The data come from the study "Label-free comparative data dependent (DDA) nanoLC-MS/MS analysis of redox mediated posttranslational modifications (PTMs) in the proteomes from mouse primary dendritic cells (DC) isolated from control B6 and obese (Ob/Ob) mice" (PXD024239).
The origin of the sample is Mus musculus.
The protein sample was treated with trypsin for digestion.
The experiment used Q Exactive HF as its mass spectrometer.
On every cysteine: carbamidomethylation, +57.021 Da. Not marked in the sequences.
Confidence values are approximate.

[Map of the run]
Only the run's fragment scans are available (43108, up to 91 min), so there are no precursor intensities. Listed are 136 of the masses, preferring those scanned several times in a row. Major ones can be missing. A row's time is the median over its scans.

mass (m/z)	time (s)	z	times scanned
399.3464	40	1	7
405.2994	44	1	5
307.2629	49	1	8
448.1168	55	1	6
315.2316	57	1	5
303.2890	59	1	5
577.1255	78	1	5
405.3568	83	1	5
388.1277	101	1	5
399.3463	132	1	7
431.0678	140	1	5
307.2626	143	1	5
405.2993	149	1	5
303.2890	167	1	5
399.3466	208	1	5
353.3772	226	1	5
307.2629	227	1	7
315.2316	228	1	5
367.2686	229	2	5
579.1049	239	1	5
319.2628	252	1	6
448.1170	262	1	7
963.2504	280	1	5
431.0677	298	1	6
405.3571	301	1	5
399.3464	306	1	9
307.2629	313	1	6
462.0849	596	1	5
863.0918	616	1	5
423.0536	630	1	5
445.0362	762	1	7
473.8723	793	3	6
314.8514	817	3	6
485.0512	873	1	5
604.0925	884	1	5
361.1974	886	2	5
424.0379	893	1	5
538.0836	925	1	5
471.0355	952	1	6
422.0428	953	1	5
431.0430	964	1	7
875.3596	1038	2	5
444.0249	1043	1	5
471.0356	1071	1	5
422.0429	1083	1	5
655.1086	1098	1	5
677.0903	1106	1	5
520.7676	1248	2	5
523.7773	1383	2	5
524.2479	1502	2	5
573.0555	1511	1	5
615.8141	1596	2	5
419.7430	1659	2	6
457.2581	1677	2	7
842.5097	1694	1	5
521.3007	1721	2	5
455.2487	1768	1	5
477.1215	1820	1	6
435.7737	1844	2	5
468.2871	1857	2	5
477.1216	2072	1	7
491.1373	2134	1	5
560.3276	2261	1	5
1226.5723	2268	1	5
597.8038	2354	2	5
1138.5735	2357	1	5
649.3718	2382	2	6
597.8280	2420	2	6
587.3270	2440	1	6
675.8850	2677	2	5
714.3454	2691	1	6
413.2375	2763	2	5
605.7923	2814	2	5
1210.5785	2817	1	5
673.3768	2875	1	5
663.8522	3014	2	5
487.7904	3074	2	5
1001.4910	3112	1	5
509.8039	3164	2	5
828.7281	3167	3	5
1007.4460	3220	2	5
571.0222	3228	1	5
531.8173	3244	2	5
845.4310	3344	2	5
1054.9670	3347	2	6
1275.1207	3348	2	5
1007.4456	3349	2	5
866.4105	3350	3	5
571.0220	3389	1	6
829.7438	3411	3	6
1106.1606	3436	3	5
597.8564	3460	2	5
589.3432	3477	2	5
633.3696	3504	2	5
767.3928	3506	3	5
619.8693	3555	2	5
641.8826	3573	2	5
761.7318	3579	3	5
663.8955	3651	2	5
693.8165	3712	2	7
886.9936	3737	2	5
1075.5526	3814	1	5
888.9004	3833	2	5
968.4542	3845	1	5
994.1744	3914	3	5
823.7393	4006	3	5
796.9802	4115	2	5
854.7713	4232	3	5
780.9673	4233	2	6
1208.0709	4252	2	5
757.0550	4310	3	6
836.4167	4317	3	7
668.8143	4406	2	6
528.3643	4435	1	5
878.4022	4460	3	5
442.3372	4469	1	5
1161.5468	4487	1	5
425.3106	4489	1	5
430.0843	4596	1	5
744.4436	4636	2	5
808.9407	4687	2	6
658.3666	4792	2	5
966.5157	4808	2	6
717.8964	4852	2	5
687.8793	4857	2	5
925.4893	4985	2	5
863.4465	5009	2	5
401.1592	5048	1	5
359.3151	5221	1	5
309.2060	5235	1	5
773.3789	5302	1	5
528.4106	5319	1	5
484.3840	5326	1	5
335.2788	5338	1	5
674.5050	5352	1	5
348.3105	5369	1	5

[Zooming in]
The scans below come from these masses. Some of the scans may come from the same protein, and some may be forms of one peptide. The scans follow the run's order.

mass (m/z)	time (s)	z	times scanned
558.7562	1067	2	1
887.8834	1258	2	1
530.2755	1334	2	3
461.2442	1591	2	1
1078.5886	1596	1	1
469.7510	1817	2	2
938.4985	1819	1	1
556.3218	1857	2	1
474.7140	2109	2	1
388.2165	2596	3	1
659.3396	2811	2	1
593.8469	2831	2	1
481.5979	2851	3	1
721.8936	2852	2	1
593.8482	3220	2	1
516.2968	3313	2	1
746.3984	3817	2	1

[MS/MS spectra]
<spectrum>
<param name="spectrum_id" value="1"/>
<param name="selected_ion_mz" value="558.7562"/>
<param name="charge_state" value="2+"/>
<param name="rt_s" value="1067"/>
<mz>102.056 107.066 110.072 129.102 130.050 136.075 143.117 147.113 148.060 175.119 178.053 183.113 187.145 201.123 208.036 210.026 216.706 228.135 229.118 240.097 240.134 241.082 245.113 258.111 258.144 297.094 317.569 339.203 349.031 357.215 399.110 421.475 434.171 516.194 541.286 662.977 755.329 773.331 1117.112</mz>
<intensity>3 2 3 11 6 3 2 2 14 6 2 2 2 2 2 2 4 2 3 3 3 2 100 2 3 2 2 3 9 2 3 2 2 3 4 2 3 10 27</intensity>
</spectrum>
What it could be:
#1 KEVEGDDVPE - 99%
Source protein: Heterogeneous nuclear ribonucleoprotein U-like protein 2 (Hnrnpul2, Q00PI9)
What each peak is: 102.056 imm. E | 130.050 y1-H2O | 148.060 y1 | 201.123 int. EV-CO | 229.118 int. EV | 240.134 b2-H2O | 245.113 y2 | 258.144 b2 | 339.203 b3-H2O | 357.215 b3 | 773.331 b7

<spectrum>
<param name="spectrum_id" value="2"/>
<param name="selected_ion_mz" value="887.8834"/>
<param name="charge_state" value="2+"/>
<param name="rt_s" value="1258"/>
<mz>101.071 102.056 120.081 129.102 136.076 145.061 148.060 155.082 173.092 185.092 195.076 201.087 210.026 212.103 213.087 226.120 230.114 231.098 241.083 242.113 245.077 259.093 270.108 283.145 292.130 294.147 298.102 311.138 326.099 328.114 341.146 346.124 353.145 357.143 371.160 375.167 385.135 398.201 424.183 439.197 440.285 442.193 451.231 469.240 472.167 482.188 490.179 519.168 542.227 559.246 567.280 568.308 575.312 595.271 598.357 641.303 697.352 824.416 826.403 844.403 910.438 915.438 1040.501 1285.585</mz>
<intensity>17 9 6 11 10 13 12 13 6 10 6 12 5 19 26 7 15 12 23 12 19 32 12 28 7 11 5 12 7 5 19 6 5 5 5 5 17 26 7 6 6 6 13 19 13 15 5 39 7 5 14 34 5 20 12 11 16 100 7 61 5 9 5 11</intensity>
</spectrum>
What it could be:
#1 SGDETPGSEAPGDKAVEE - 90%
Source protein: Heterogeneous nuclear ribonucleoprotein U-like protein 2 (Hnrnpul2, Q00PI9)
What each peak is: 102.056 imm. E | 145.061 b2 | 148.060 y1 | 259.093 y2-H2O | 472.167 b5-H2O | 490.179 b5 | 575.312 y5 | 826.403 y8-H2O | 844.403 y8 | 915.438 y9 | 1285.585 y13

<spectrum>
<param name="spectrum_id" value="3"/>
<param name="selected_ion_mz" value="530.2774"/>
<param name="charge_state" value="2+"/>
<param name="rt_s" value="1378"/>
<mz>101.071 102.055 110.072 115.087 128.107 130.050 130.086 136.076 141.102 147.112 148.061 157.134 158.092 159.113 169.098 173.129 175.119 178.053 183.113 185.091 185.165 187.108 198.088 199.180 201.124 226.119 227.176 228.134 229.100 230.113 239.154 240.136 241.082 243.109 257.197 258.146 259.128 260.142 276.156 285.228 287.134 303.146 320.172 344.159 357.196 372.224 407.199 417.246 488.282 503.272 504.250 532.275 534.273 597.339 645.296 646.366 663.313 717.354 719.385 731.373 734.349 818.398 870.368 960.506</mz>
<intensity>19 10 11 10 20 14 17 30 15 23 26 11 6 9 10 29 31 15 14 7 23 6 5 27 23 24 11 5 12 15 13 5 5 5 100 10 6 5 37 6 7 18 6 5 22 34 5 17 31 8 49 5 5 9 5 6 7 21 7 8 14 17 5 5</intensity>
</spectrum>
What it could be:
#1 VTQNLPMKE - 99%
Source protein: Heterogeneous nuclear ribonucleoprotein U-like protein 2 (Hnrnpul2, Q00PI9)
What each peak is: 101.071 imm. Q | 102.055 imm. E | 130.050 y1-H2O | 148.061 y1 | 173.129 a2 | 183.113 b2-H2O | 201.124 b2 | 258.146 y2-H2O | 259.128 y2-NH3 | 276.156 y2 | 344.159 int. TQN | 357.196 int. PMK | 407.199 y3 | 504.250 y4 | 731.373 y6

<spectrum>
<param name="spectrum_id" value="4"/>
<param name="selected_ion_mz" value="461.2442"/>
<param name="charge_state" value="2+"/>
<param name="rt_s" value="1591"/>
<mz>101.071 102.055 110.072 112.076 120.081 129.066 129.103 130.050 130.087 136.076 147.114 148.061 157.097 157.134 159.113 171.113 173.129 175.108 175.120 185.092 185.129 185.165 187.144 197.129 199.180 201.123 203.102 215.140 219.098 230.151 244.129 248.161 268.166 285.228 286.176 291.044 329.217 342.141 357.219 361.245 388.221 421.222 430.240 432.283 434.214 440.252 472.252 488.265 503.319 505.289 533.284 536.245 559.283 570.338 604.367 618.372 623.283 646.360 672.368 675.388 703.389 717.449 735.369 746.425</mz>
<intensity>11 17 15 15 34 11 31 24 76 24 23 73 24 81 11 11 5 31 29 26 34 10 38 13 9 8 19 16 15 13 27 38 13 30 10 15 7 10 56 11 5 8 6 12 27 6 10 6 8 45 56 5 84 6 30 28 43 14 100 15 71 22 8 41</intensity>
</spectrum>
What it could be:
#1 RYNVLGAE - 99%
Source protein: Heterogeneous nuclear ribonucleoprotein U-like protein 2 (Hnrnpul2, Q00PI9)
What each peak is: 102.055 imm. E | 130.050 y1-H2O | 136.076 imm. Y | 148.061 y1 | 219.098 y2 | 434.214 b3 | 505.289 a4 | 533.284 b4 | 703.389 b6

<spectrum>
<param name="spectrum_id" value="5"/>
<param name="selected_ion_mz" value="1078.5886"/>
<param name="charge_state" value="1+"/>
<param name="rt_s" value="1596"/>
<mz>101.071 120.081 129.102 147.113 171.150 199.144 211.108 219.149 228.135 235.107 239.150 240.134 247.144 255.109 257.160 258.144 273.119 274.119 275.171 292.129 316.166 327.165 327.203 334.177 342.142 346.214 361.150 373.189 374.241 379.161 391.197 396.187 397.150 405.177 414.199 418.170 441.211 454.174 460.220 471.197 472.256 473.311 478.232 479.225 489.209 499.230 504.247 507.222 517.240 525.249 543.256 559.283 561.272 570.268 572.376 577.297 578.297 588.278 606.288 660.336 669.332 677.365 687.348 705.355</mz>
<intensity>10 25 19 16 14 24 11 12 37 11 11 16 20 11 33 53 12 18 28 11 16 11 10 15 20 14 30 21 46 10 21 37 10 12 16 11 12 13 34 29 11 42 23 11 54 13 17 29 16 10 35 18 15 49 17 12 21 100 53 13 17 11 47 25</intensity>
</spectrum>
What it could be:
#1 GASGSFVVVQK - 99%
Source protein: Heterochromatin protein 1-binding protein 3 (Hp1bp3, Q3TEA8)
What each peak is: 101.071 a2 | 120.081 imm. F | 129.102 y1-H2O | 147.113 y1 | 257.160 y2-H2O | 273.119 b4 | 274.119 int. GSF-H2O | 275.171 y2 | 292.129 int. GSF | 316.166 int. SFV-H2O | 327.203 int. VVQ | 334.177 int. SFV | 342.142 b5-H2O | 346.214 int. FVV | 374.241 y3 | 379.161 int. SGSF | 391.197 int. GSFV | 473.311 y4 | 479.225 a6 | 489.209 b6-H2O | 507.222 b6 | 572.376 y5 | 578.297 a7 | 588.278 b7-H2O | 606.288 b7 | 677.365 a8 | 687.348 b8-H2O | 705.355 b8

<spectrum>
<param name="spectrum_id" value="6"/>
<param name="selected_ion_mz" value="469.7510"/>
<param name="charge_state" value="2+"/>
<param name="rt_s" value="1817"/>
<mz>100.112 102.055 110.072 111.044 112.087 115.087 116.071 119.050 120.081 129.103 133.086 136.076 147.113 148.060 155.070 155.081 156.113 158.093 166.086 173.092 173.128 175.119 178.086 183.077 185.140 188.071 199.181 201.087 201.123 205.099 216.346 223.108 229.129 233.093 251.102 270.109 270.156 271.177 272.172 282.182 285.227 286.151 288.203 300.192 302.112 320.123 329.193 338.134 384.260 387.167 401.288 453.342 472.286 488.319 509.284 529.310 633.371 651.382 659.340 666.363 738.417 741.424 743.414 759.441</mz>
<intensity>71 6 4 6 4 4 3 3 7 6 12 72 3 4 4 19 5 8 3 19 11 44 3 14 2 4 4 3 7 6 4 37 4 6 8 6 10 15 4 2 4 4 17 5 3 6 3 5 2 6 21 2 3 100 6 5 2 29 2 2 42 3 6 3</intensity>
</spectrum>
What it could be:
#1 EASYSLIR - 99%
Source protein: Heterochromatin protein 1-binding protein 3 (Hp1bp3, Q3TEA8)
What each peak is: 102.055 a1 | 112.087 imm. R-NH3 | 136.076 imm. Y | 158.093 y1-NH3 | 173.092 a2 | 173.128 int. SL-CO | 175.119 y1 | 183.077 b2-H2O | 201.087 b2 | 201.123 int. SL | 223.108 int. SY-CO | 233.093 int. SY-H2O | 251.102 int. SY | 270.109 b3-H2O | 271.177 y2-NH3 | 288.203 y2 | 320.123 int. SYS-H2O | 338.134 int. SYS | 384.260 y3-NH3 | 401.288 y3 | 488.319 y4 | 633.371 y5-H2O | 651.382 y5 | 738.417 y6

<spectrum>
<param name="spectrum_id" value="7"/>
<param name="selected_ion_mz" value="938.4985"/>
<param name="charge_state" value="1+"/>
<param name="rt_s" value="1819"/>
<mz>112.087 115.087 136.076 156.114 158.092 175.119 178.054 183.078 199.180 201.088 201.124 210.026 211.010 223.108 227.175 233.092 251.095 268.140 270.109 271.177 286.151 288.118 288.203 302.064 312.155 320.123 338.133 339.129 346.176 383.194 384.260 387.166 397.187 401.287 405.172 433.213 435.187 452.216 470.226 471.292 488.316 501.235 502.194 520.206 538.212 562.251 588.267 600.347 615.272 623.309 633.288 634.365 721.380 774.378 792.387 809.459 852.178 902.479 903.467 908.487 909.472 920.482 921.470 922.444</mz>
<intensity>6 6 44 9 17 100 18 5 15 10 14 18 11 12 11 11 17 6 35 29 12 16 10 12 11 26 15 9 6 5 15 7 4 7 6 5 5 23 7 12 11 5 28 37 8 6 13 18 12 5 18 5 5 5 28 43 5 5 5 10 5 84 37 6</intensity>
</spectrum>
Same neutral mass as scan 6, in a different charge state and at about the same time. Shared peaks include that scan's b2, y1, y2, y3 and y4.
What it could be:
#1 EASYSLIR - 99%
Source protein: Heterochromatin protein 1-binding protein 3 (Hp1bp3, Q3TEA8)
What each peak is: 112.087 imm. R-NH3 | 136.076 imm. Y | 175.119 y1 | 199.180 int. LI-CO | 201.088 b2 | 201.124 int. SL | 227.175 int. LI | 288.118 b3 | 288.203 y2 | 320.123 int. SYS-H2O | 338.133 int. SYS | 401.287 y3 | 471.292 y4-NH3 | 488.316 y4 | 520.206 b5-H2O | 538.212 b5 | 633.288 b6-H2O | 634.365 y5-NH3 | 721.380 y6-NH3 | 809.459 y7 | 920.482 precursor-H2O | 921.470 precursor-NH3

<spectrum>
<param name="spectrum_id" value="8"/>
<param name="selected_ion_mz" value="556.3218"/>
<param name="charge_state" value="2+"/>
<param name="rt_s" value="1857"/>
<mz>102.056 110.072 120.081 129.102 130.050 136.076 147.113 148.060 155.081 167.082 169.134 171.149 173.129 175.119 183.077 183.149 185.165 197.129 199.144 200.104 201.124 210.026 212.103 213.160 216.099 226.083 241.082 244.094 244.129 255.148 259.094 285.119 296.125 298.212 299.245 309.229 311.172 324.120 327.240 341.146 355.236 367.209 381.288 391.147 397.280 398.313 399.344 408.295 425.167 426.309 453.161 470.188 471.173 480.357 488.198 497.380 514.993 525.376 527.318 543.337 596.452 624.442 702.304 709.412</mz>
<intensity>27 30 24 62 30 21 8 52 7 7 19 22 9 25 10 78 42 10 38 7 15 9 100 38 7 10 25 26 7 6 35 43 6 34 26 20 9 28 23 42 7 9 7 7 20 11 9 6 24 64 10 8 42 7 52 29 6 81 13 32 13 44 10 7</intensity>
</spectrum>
What it could be:
#1 KVVVVVPNEE - 99%
Source protein: Heterogeneous nuclear ribonucleoprotein U-like protein 2 (Hnrnpul2, Q00PI9)
What each peak is: 102.056 imm. E | 130.050 y1-H2O | 148.060 y1 | 259.094 y2-H2O | 298.212 int. VVV | 299.245 a3 | 309.229 b3-H2O | 311.172 int. VPN | 327.240 b3 | 341.146 int. PNE | 391.147 y3 | 397.280 int. VVVV | 398.313 a4 | 408.295 b4-H2O | 426.309 b4 | 470.188 y4-H2O | 471.173 y4-NH3 | 488.198 y4 | 497.380 a5 | 525.376 b5 | 596.452 a6 | 624.442 b6

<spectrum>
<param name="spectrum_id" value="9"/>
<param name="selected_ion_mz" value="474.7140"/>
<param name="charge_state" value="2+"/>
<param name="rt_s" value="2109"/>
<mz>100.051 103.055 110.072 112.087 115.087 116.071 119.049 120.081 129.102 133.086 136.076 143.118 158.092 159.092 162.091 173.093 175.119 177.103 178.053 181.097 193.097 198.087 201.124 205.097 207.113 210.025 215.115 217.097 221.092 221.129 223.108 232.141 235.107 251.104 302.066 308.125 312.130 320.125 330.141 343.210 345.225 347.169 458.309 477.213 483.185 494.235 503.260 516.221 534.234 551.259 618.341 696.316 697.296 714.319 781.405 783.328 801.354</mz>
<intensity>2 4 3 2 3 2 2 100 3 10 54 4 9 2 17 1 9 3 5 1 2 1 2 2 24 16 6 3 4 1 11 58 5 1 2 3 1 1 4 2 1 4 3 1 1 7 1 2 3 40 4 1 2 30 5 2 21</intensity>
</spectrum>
What it could be:
#1 FSYGFDGR - 99%
Source protein: Heterogeneous nuclear ribonucleoprotein U-like protein 2 (Hnrnpul2, Q00PI9)
What each peak is: 112.087 imm. R-NH3 | 120.081 imm. F | 136.076 imm. Y | 158.092 y1-NH3 | 175.119 y1 | 177.103 int. GF-CO | 193.097 int. YG-CO | 205.097 int. GF | 207.113 a2 | 215.115 y2-NH3 | 217.097 b2-H2O | 221.092 int. YG | 223.108 int. SY-CO | 232.141 y2 | 235.107 b2 | 251.104 int. SY | 308.125 int. SYG | 320.125 int. GFD | 330.141 y3-NH3 | 347.169 y3 | 477.213 y4-NH3 | 483.185 int. YGFD | 494.235 y4 | 534.234 y5-NH3 | 551.259 y5 | 696.316 y6-H2O | 697.296 y6-NH3 | 714.319 y6 | 801.354 y7

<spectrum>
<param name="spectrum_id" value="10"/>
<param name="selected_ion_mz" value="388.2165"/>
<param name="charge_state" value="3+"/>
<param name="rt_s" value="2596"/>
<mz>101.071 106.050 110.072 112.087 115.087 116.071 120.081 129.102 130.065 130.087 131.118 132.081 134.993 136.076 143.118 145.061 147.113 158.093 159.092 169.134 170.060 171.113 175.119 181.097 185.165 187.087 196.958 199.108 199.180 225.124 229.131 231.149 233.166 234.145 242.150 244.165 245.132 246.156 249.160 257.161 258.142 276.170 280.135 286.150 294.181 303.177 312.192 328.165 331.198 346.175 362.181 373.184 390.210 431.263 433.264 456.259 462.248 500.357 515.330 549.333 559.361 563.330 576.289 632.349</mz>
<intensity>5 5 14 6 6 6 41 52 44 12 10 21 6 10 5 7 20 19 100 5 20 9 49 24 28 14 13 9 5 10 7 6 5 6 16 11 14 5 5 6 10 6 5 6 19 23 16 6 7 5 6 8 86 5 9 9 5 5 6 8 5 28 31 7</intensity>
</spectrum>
What it could be:
#1 KFPTLWSGAR - 99%
Source protein: Heterogeneous nuclear ribonucleoprotein U-like protein 2 (Hnrnpul2, Q00PI9)
What each peak is: 112.087 imm. R-NH3 | 120.081 imm. F | 145.061 int. SG | 158.093 y1-NH3 | 159.092 imm. W | 171.113 int. PT-CO | 175.119 y1 | 181.097 int. PT-H2O | 199.108 int. PT | 229.131 y2-NH3 | 246.156 y2 | 276.170 b2 | 280.135 y5-NH3++ | 286.150 y3-NH3 | 294.181 b5++ | 303.177 y3 | 312.192 int. PTL | 328.165 int. FPT-H2O | 346.175 int. FPT | 373.184 y4-NH3 | 390.210 y4 | 456.259 b4-H2O | 576.289 y5

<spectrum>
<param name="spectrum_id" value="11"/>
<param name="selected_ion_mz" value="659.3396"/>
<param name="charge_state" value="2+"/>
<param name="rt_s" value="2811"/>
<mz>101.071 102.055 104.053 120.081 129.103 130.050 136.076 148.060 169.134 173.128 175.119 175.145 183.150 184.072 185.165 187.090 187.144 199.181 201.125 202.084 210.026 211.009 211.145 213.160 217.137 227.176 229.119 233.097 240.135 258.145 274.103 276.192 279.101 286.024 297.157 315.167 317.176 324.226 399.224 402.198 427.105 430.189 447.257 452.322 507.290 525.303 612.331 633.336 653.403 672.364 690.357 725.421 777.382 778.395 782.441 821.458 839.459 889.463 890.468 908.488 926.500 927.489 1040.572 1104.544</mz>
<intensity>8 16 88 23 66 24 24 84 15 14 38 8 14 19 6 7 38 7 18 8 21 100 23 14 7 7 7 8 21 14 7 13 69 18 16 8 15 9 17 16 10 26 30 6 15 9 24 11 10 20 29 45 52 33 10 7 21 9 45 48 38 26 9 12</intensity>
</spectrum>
What it could be:
#1 SGEKPLLGGSLME - 99%
Source protein: Heterochromatin protein 1-binding protein 3 (Hp1bp3, Q3TEA8)
What each peak is: 102.055 imm. E | 104.053 imm. M | 130.050 y1-H2O | 148.060 y1 | 184.072 int. GGS-H2O | 202.084 int. GGS | 240.135 int. GSL-H2O | 258.145 int. GSL | 274.103 b3 | 279.101 y2 | 297.157 int. GEK-H2O | 315.167 int. GEK | 324.226 int. PLL | 402.198 b4 | 452.322 int. KPLL | 525.303 int. PLLGGS | 612.331 b6 | 725.421 b7 | 782.441 b8 | 821.458 b9-H2O | 839.459 b9 | 908.488 b10-H2O | 926.500 b10

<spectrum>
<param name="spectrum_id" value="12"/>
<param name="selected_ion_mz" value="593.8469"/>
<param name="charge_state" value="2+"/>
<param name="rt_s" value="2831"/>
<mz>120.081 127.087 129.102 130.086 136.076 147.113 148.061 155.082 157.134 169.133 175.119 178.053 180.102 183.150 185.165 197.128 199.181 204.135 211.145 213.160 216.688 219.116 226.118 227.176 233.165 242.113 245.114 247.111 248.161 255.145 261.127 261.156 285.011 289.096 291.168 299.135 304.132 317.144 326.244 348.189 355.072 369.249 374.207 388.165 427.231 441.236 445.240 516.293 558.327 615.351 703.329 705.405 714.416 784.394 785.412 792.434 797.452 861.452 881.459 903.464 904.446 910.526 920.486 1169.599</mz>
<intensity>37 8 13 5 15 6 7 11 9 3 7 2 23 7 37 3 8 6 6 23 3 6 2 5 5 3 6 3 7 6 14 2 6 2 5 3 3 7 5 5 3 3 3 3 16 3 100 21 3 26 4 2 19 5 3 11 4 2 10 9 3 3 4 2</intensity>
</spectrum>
What it could be:
#1 VILM[Oxidation]VGLPGSGK - 99%
Source protein: Heterogeneous nuclear ribonucleoprotein U-like protein 2 (Hnrnpul2, Q00PI9)
What each peak is: 127.087 int. PG-CO | 129.102 y1-H2O | 130.086 y1-NH3 | 147.113 y1 | 155.082 int. PG | 183.150 int. LP-CO | 185.165 a2 | 199.181 int. IL-CO | 204.135 y2 | 211.145 int. LP | 213.160 b2 | 219.116 int. M[Oxidation]V-CO | 227.176 int. IL | 242.113 int. PGS | 247.111 int. M[Oxidation]V | 261.127 int. LM[Oxidation] | 291.168 y3 | 299.135 int. PGSG | 304.132 int. M[Oxidation]VG | 326.244 b3 | 348.189 y4 | 427.231 y5-H2O | 445.240 y5 | 558.327 y6 | 615.351 y7 | 714.416 y8 | 797.452 y9-CH4SO | 861.452 y9

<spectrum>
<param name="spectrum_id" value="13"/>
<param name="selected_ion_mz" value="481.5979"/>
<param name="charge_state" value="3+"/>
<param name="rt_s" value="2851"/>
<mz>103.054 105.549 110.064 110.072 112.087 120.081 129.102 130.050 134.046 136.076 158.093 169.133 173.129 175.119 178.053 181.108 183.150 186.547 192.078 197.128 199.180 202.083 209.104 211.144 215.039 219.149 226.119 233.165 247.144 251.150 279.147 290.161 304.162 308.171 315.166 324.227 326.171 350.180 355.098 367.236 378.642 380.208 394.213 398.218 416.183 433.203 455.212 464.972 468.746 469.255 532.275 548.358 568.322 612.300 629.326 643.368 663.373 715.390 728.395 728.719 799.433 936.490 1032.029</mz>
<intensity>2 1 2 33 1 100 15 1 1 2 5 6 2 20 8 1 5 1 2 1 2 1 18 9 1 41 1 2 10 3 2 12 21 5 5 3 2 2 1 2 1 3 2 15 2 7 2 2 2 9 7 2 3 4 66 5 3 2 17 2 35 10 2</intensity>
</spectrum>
What it could be:
#1 FVFIHAVPVEER - 99%
Source protein: Heterogeneous nuclear ribonucleoprotein U-like protein 2 (Hnrnpul2, Q00PI9)
What each peak is: 110.072 imm. H | 112.087 imm. R-NH3 | 120.081 imm. F | 158.093 y1-NH3 | 169.133 int. VP-CO | 175.119 y1 | 181.108 int. HA-CO | 197.128 int. VP | 209.104 int. HA | 219.149 a2 | 247.144 b2 | 251.150 int. IH | 304.162 y2 | 308.171 int. HAV | 315.166 y5++ | 326.171 int. PVE | 367.236 int. AVPV | 394.213 b3 | 398.218 int. FIH | 416.183 y3-NH3 | 433.203 y3 | 455.212 int. PVEE | 468.746 y8++ | 469.255 int. FIHA | 532.275 y4 | 612.300 y5-NH3 | 629.326 y5 | 715.390 b6 | 728.395 y6 | 799.433 y7 | 936.490 y8

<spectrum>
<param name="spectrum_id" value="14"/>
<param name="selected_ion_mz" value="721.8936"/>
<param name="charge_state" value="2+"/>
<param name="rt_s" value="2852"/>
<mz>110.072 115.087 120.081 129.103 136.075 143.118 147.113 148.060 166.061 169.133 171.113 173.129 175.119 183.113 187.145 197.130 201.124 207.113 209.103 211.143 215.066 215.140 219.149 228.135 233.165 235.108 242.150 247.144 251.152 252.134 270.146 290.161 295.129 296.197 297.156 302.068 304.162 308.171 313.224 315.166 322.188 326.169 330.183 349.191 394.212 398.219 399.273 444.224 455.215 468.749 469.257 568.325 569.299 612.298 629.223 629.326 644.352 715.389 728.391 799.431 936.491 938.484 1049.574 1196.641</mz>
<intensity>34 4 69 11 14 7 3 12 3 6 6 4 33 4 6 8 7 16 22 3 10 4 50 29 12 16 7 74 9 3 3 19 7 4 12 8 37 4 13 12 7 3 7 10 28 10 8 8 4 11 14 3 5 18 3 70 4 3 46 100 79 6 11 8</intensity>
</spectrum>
The same neutral mass as scan 13, at another charge and at about the same time. Recurring here: that scan's b6, y1, y2, y5, y6, y7, y8 and y8++.
What it could be:
#1 FVFIHAVPVEER - 99%
Source protein: Heterogeneous nuclear ribonucleoprotein U-like protein 2 (Hnrnpul2, Q00PI9)
What each peak is: 110.072 imm. H | 120.081 imm. F | 143.118 int. AV-CO | 169.133 int. VP-CO | 171.113 int. AV | 175.119 y1 | 197.130 int. VP | 209.103 int. HA | 219.149 a2 | 247.144 b2 | 251.152 int. IH | 296.197 int. VPV | 304.162 y2 | 308.171 int. HAV | 322.188 int. IHA | 326.169 int. PVE | 349.191 b6-H2O++ | 394.212 b3 | 398.219 int. FIH | 455.215 int. PVEE | 468.749 y8++ | 469.257 int. FIHA | 612.298 y5-NH3 | 629.326 y5 | 644.352 b5 | 715.389 b6 | 728.391 y6 | 799.431 y7 | 936.491 y8 | 1049.574 y9 | 1196.641 y10

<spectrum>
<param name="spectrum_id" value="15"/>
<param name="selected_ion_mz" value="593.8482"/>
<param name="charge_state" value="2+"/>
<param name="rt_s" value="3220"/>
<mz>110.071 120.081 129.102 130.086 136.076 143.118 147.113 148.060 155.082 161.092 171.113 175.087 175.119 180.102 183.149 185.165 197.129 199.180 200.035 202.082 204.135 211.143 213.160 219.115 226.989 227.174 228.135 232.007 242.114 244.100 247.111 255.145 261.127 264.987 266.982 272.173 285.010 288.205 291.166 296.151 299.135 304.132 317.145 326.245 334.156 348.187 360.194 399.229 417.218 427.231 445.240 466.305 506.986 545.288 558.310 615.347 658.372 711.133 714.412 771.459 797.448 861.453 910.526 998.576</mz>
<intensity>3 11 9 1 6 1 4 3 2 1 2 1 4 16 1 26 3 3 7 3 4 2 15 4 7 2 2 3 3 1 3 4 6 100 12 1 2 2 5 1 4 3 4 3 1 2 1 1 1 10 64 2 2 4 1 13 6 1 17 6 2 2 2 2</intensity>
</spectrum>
Same precursor as scan 12, but 6 min later. Recurring here: that scan's y1, y2, y3, y4, y5, y7, y8 and y9.
What it could be:
#1 VILM[Oxidation]VGLPGSGK - 99%
Source protein: Heterogeneous nuclear ribonucleoprotein U-like protein 2 (Hnrnpul2, Q00PI9)
What each peak is: 129.102 y1-H2O | 130.086 y1-NH3 | 147.113 y1 | 185.165 a2 | 202.082 int. GSG | 204.135 y2 | 213.160 b2 | 242.114 int. PGS | 291.166 y3 | 299.135 int. PGSG | 304.132 int. M[Oxidation]VG | 326.245 b3 | 348.187 y4 | 360.194 int. LM[Oxidation]V | 417.218 int. LM[Oxidation]VG | 427.231 y5-H2O | 445.240 y5 | 615.347 y7 | 714.412 y8 | 797.448 y9-CH4SO | 861.453 y9

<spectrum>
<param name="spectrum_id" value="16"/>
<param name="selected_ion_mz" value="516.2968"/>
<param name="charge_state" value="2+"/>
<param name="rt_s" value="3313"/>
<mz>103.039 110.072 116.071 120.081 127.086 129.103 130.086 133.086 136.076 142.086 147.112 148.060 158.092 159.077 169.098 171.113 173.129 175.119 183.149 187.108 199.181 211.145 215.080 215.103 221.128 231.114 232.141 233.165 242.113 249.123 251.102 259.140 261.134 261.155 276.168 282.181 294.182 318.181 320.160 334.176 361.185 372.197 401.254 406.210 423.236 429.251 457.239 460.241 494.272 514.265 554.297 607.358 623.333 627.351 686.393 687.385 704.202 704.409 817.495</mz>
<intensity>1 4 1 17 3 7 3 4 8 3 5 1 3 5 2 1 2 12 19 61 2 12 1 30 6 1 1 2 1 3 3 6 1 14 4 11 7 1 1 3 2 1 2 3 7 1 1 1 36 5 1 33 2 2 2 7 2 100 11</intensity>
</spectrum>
What it could be:
#1 DVLPLAFTR - 99%
Source protein: Heterochromatin protein 1-binding protein 3 (Hp1bp3, Q3TEA8)
What each peak is: 120.081 imm. F | 158.092 y1-NH3 | 175.119 y1 | 183.149 int. LP-CO | 187.108 a2 | 211.145 int. LP | 215.103 b2 | 221.128 int. FT-CO | 231.114 int. FT-H2O | 249.123 int. FT | 259.140 y2-NH3 | 276.168 y2 | 282.181 int. PLA | 320.160 int. AFT | 406.210 y3-NH3 | 423.236 y3 | 429.251 int. PLAF | 494.272 y4 | 607.358 y5 | 686.393 y6-H2O | 687.385 y6-NH3 | 704.409 y6 | 817.495 y7

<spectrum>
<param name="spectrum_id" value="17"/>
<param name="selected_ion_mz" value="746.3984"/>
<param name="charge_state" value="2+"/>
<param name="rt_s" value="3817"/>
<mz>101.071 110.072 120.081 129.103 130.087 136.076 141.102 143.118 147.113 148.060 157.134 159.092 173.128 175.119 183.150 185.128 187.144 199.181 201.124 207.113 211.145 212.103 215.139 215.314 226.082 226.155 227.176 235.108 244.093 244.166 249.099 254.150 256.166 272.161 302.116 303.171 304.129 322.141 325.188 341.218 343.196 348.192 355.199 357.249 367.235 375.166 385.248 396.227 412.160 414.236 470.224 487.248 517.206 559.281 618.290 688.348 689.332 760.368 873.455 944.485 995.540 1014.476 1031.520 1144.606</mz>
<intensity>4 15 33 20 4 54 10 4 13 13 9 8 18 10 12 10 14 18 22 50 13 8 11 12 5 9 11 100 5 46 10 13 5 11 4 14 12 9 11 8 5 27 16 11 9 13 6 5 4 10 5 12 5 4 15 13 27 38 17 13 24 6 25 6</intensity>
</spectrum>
What it could be:
#1 YAILSAIAAMNEPK - 99%
Source protein: Heterochromatin protein 1-binding protein 3 (Hp1bp3, Q3TEA8)
What each peak is: 129.103 y1-H2O | 130.087 y1-NH3 | 136.076 imm. Y | 147.113 y1 | 157.134 int. AI-CO | 173.128 int. LS-CO | 185.128 int. AI | 199.181 int. IL-CO | 201.124 int. LS | 207.113 a2 | 226.082 int. NE-H2O | 226.155 y2-H2O | 227.176 int. IL | 235.108 b2 | 244.093 int. NE | 244.166 y2 | 254.150 int. LSA-H2O | 256.166 int. AIA | 272.161 int. LSA | 343.196 int. SAIA | 348.192 b3 | 355.199 y3-H2O | 385.248 int. AILS | 470.224 y4-NH3 | 487.248 y4 | 618.290 y5 | 689.332 y6 | 760.368 y7 | 873.455 y8 | 944.485 y9 | 1031.520 y10 | 1144.606 y11

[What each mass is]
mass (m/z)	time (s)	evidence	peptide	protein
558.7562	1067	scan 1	KEVEGDDVPE	Hnrnpul2
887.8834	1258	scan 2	SGDETPGSEAPGDKAVEE	Hnrnpul2
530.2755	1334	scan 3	VTQNLPMKE	Hnrnpul2
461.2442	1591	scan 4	RYNVLGAE	Hnrnpul2
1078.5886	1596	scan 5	GASGSFVVVQK	Hp1bp3
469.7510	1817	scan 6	EASYSLIR	Hp1bp3
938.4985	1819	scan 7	EASYSLIR	Hp1bp3
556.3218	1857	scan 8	KVVVVVPNEE	Hnrnpul2
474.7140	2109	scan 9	FSYGFDGR	Hnrnpul2
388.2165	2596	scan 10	KFPTLWSGAR	Hnrnpul2
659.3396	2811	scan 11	SGEKPLLGGSLME	Hp1bp3
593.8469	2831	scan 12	VILM[Oxidation]VGLPGSGK	Hnrnpul2
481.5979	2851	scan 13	FVFIHAVPVEER	Hnrnpul2
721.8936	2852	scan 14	FVFIHAVPVEER	Hnrnpul2
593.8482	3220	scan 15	VILM[Oxidation]VGLPGSGK	Hnrnpul2
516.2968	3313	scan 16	DVLPLAFTR	Hp1bp3
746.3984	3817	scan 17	YAILSAIAAMNEPK	Hp1bp3

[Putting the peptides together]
- Scans 1, 2, 3, 4, 8, 9, 10, 12, 13, 14 and 15: 9 peptides of Heterogeneous nuclear ribonucleoprotein U-like protein 2 (Hnrnpul2, Q00PI9). These scans cover residues 159-176, 271-280, 296-304, 330-337, 426-437, 452-463, 478-485, 556-565 and 575-584 of its 745 residues.
- Scans 5, 6, 7, 11, 16 and 17: 5 peptides of Heterochromatin protein 1-binding protein 3 (Hp1bp3, Q3TEA8). These scans cover residues 225-235, 261-269, 275-282 and 331-357 of its 554 residues.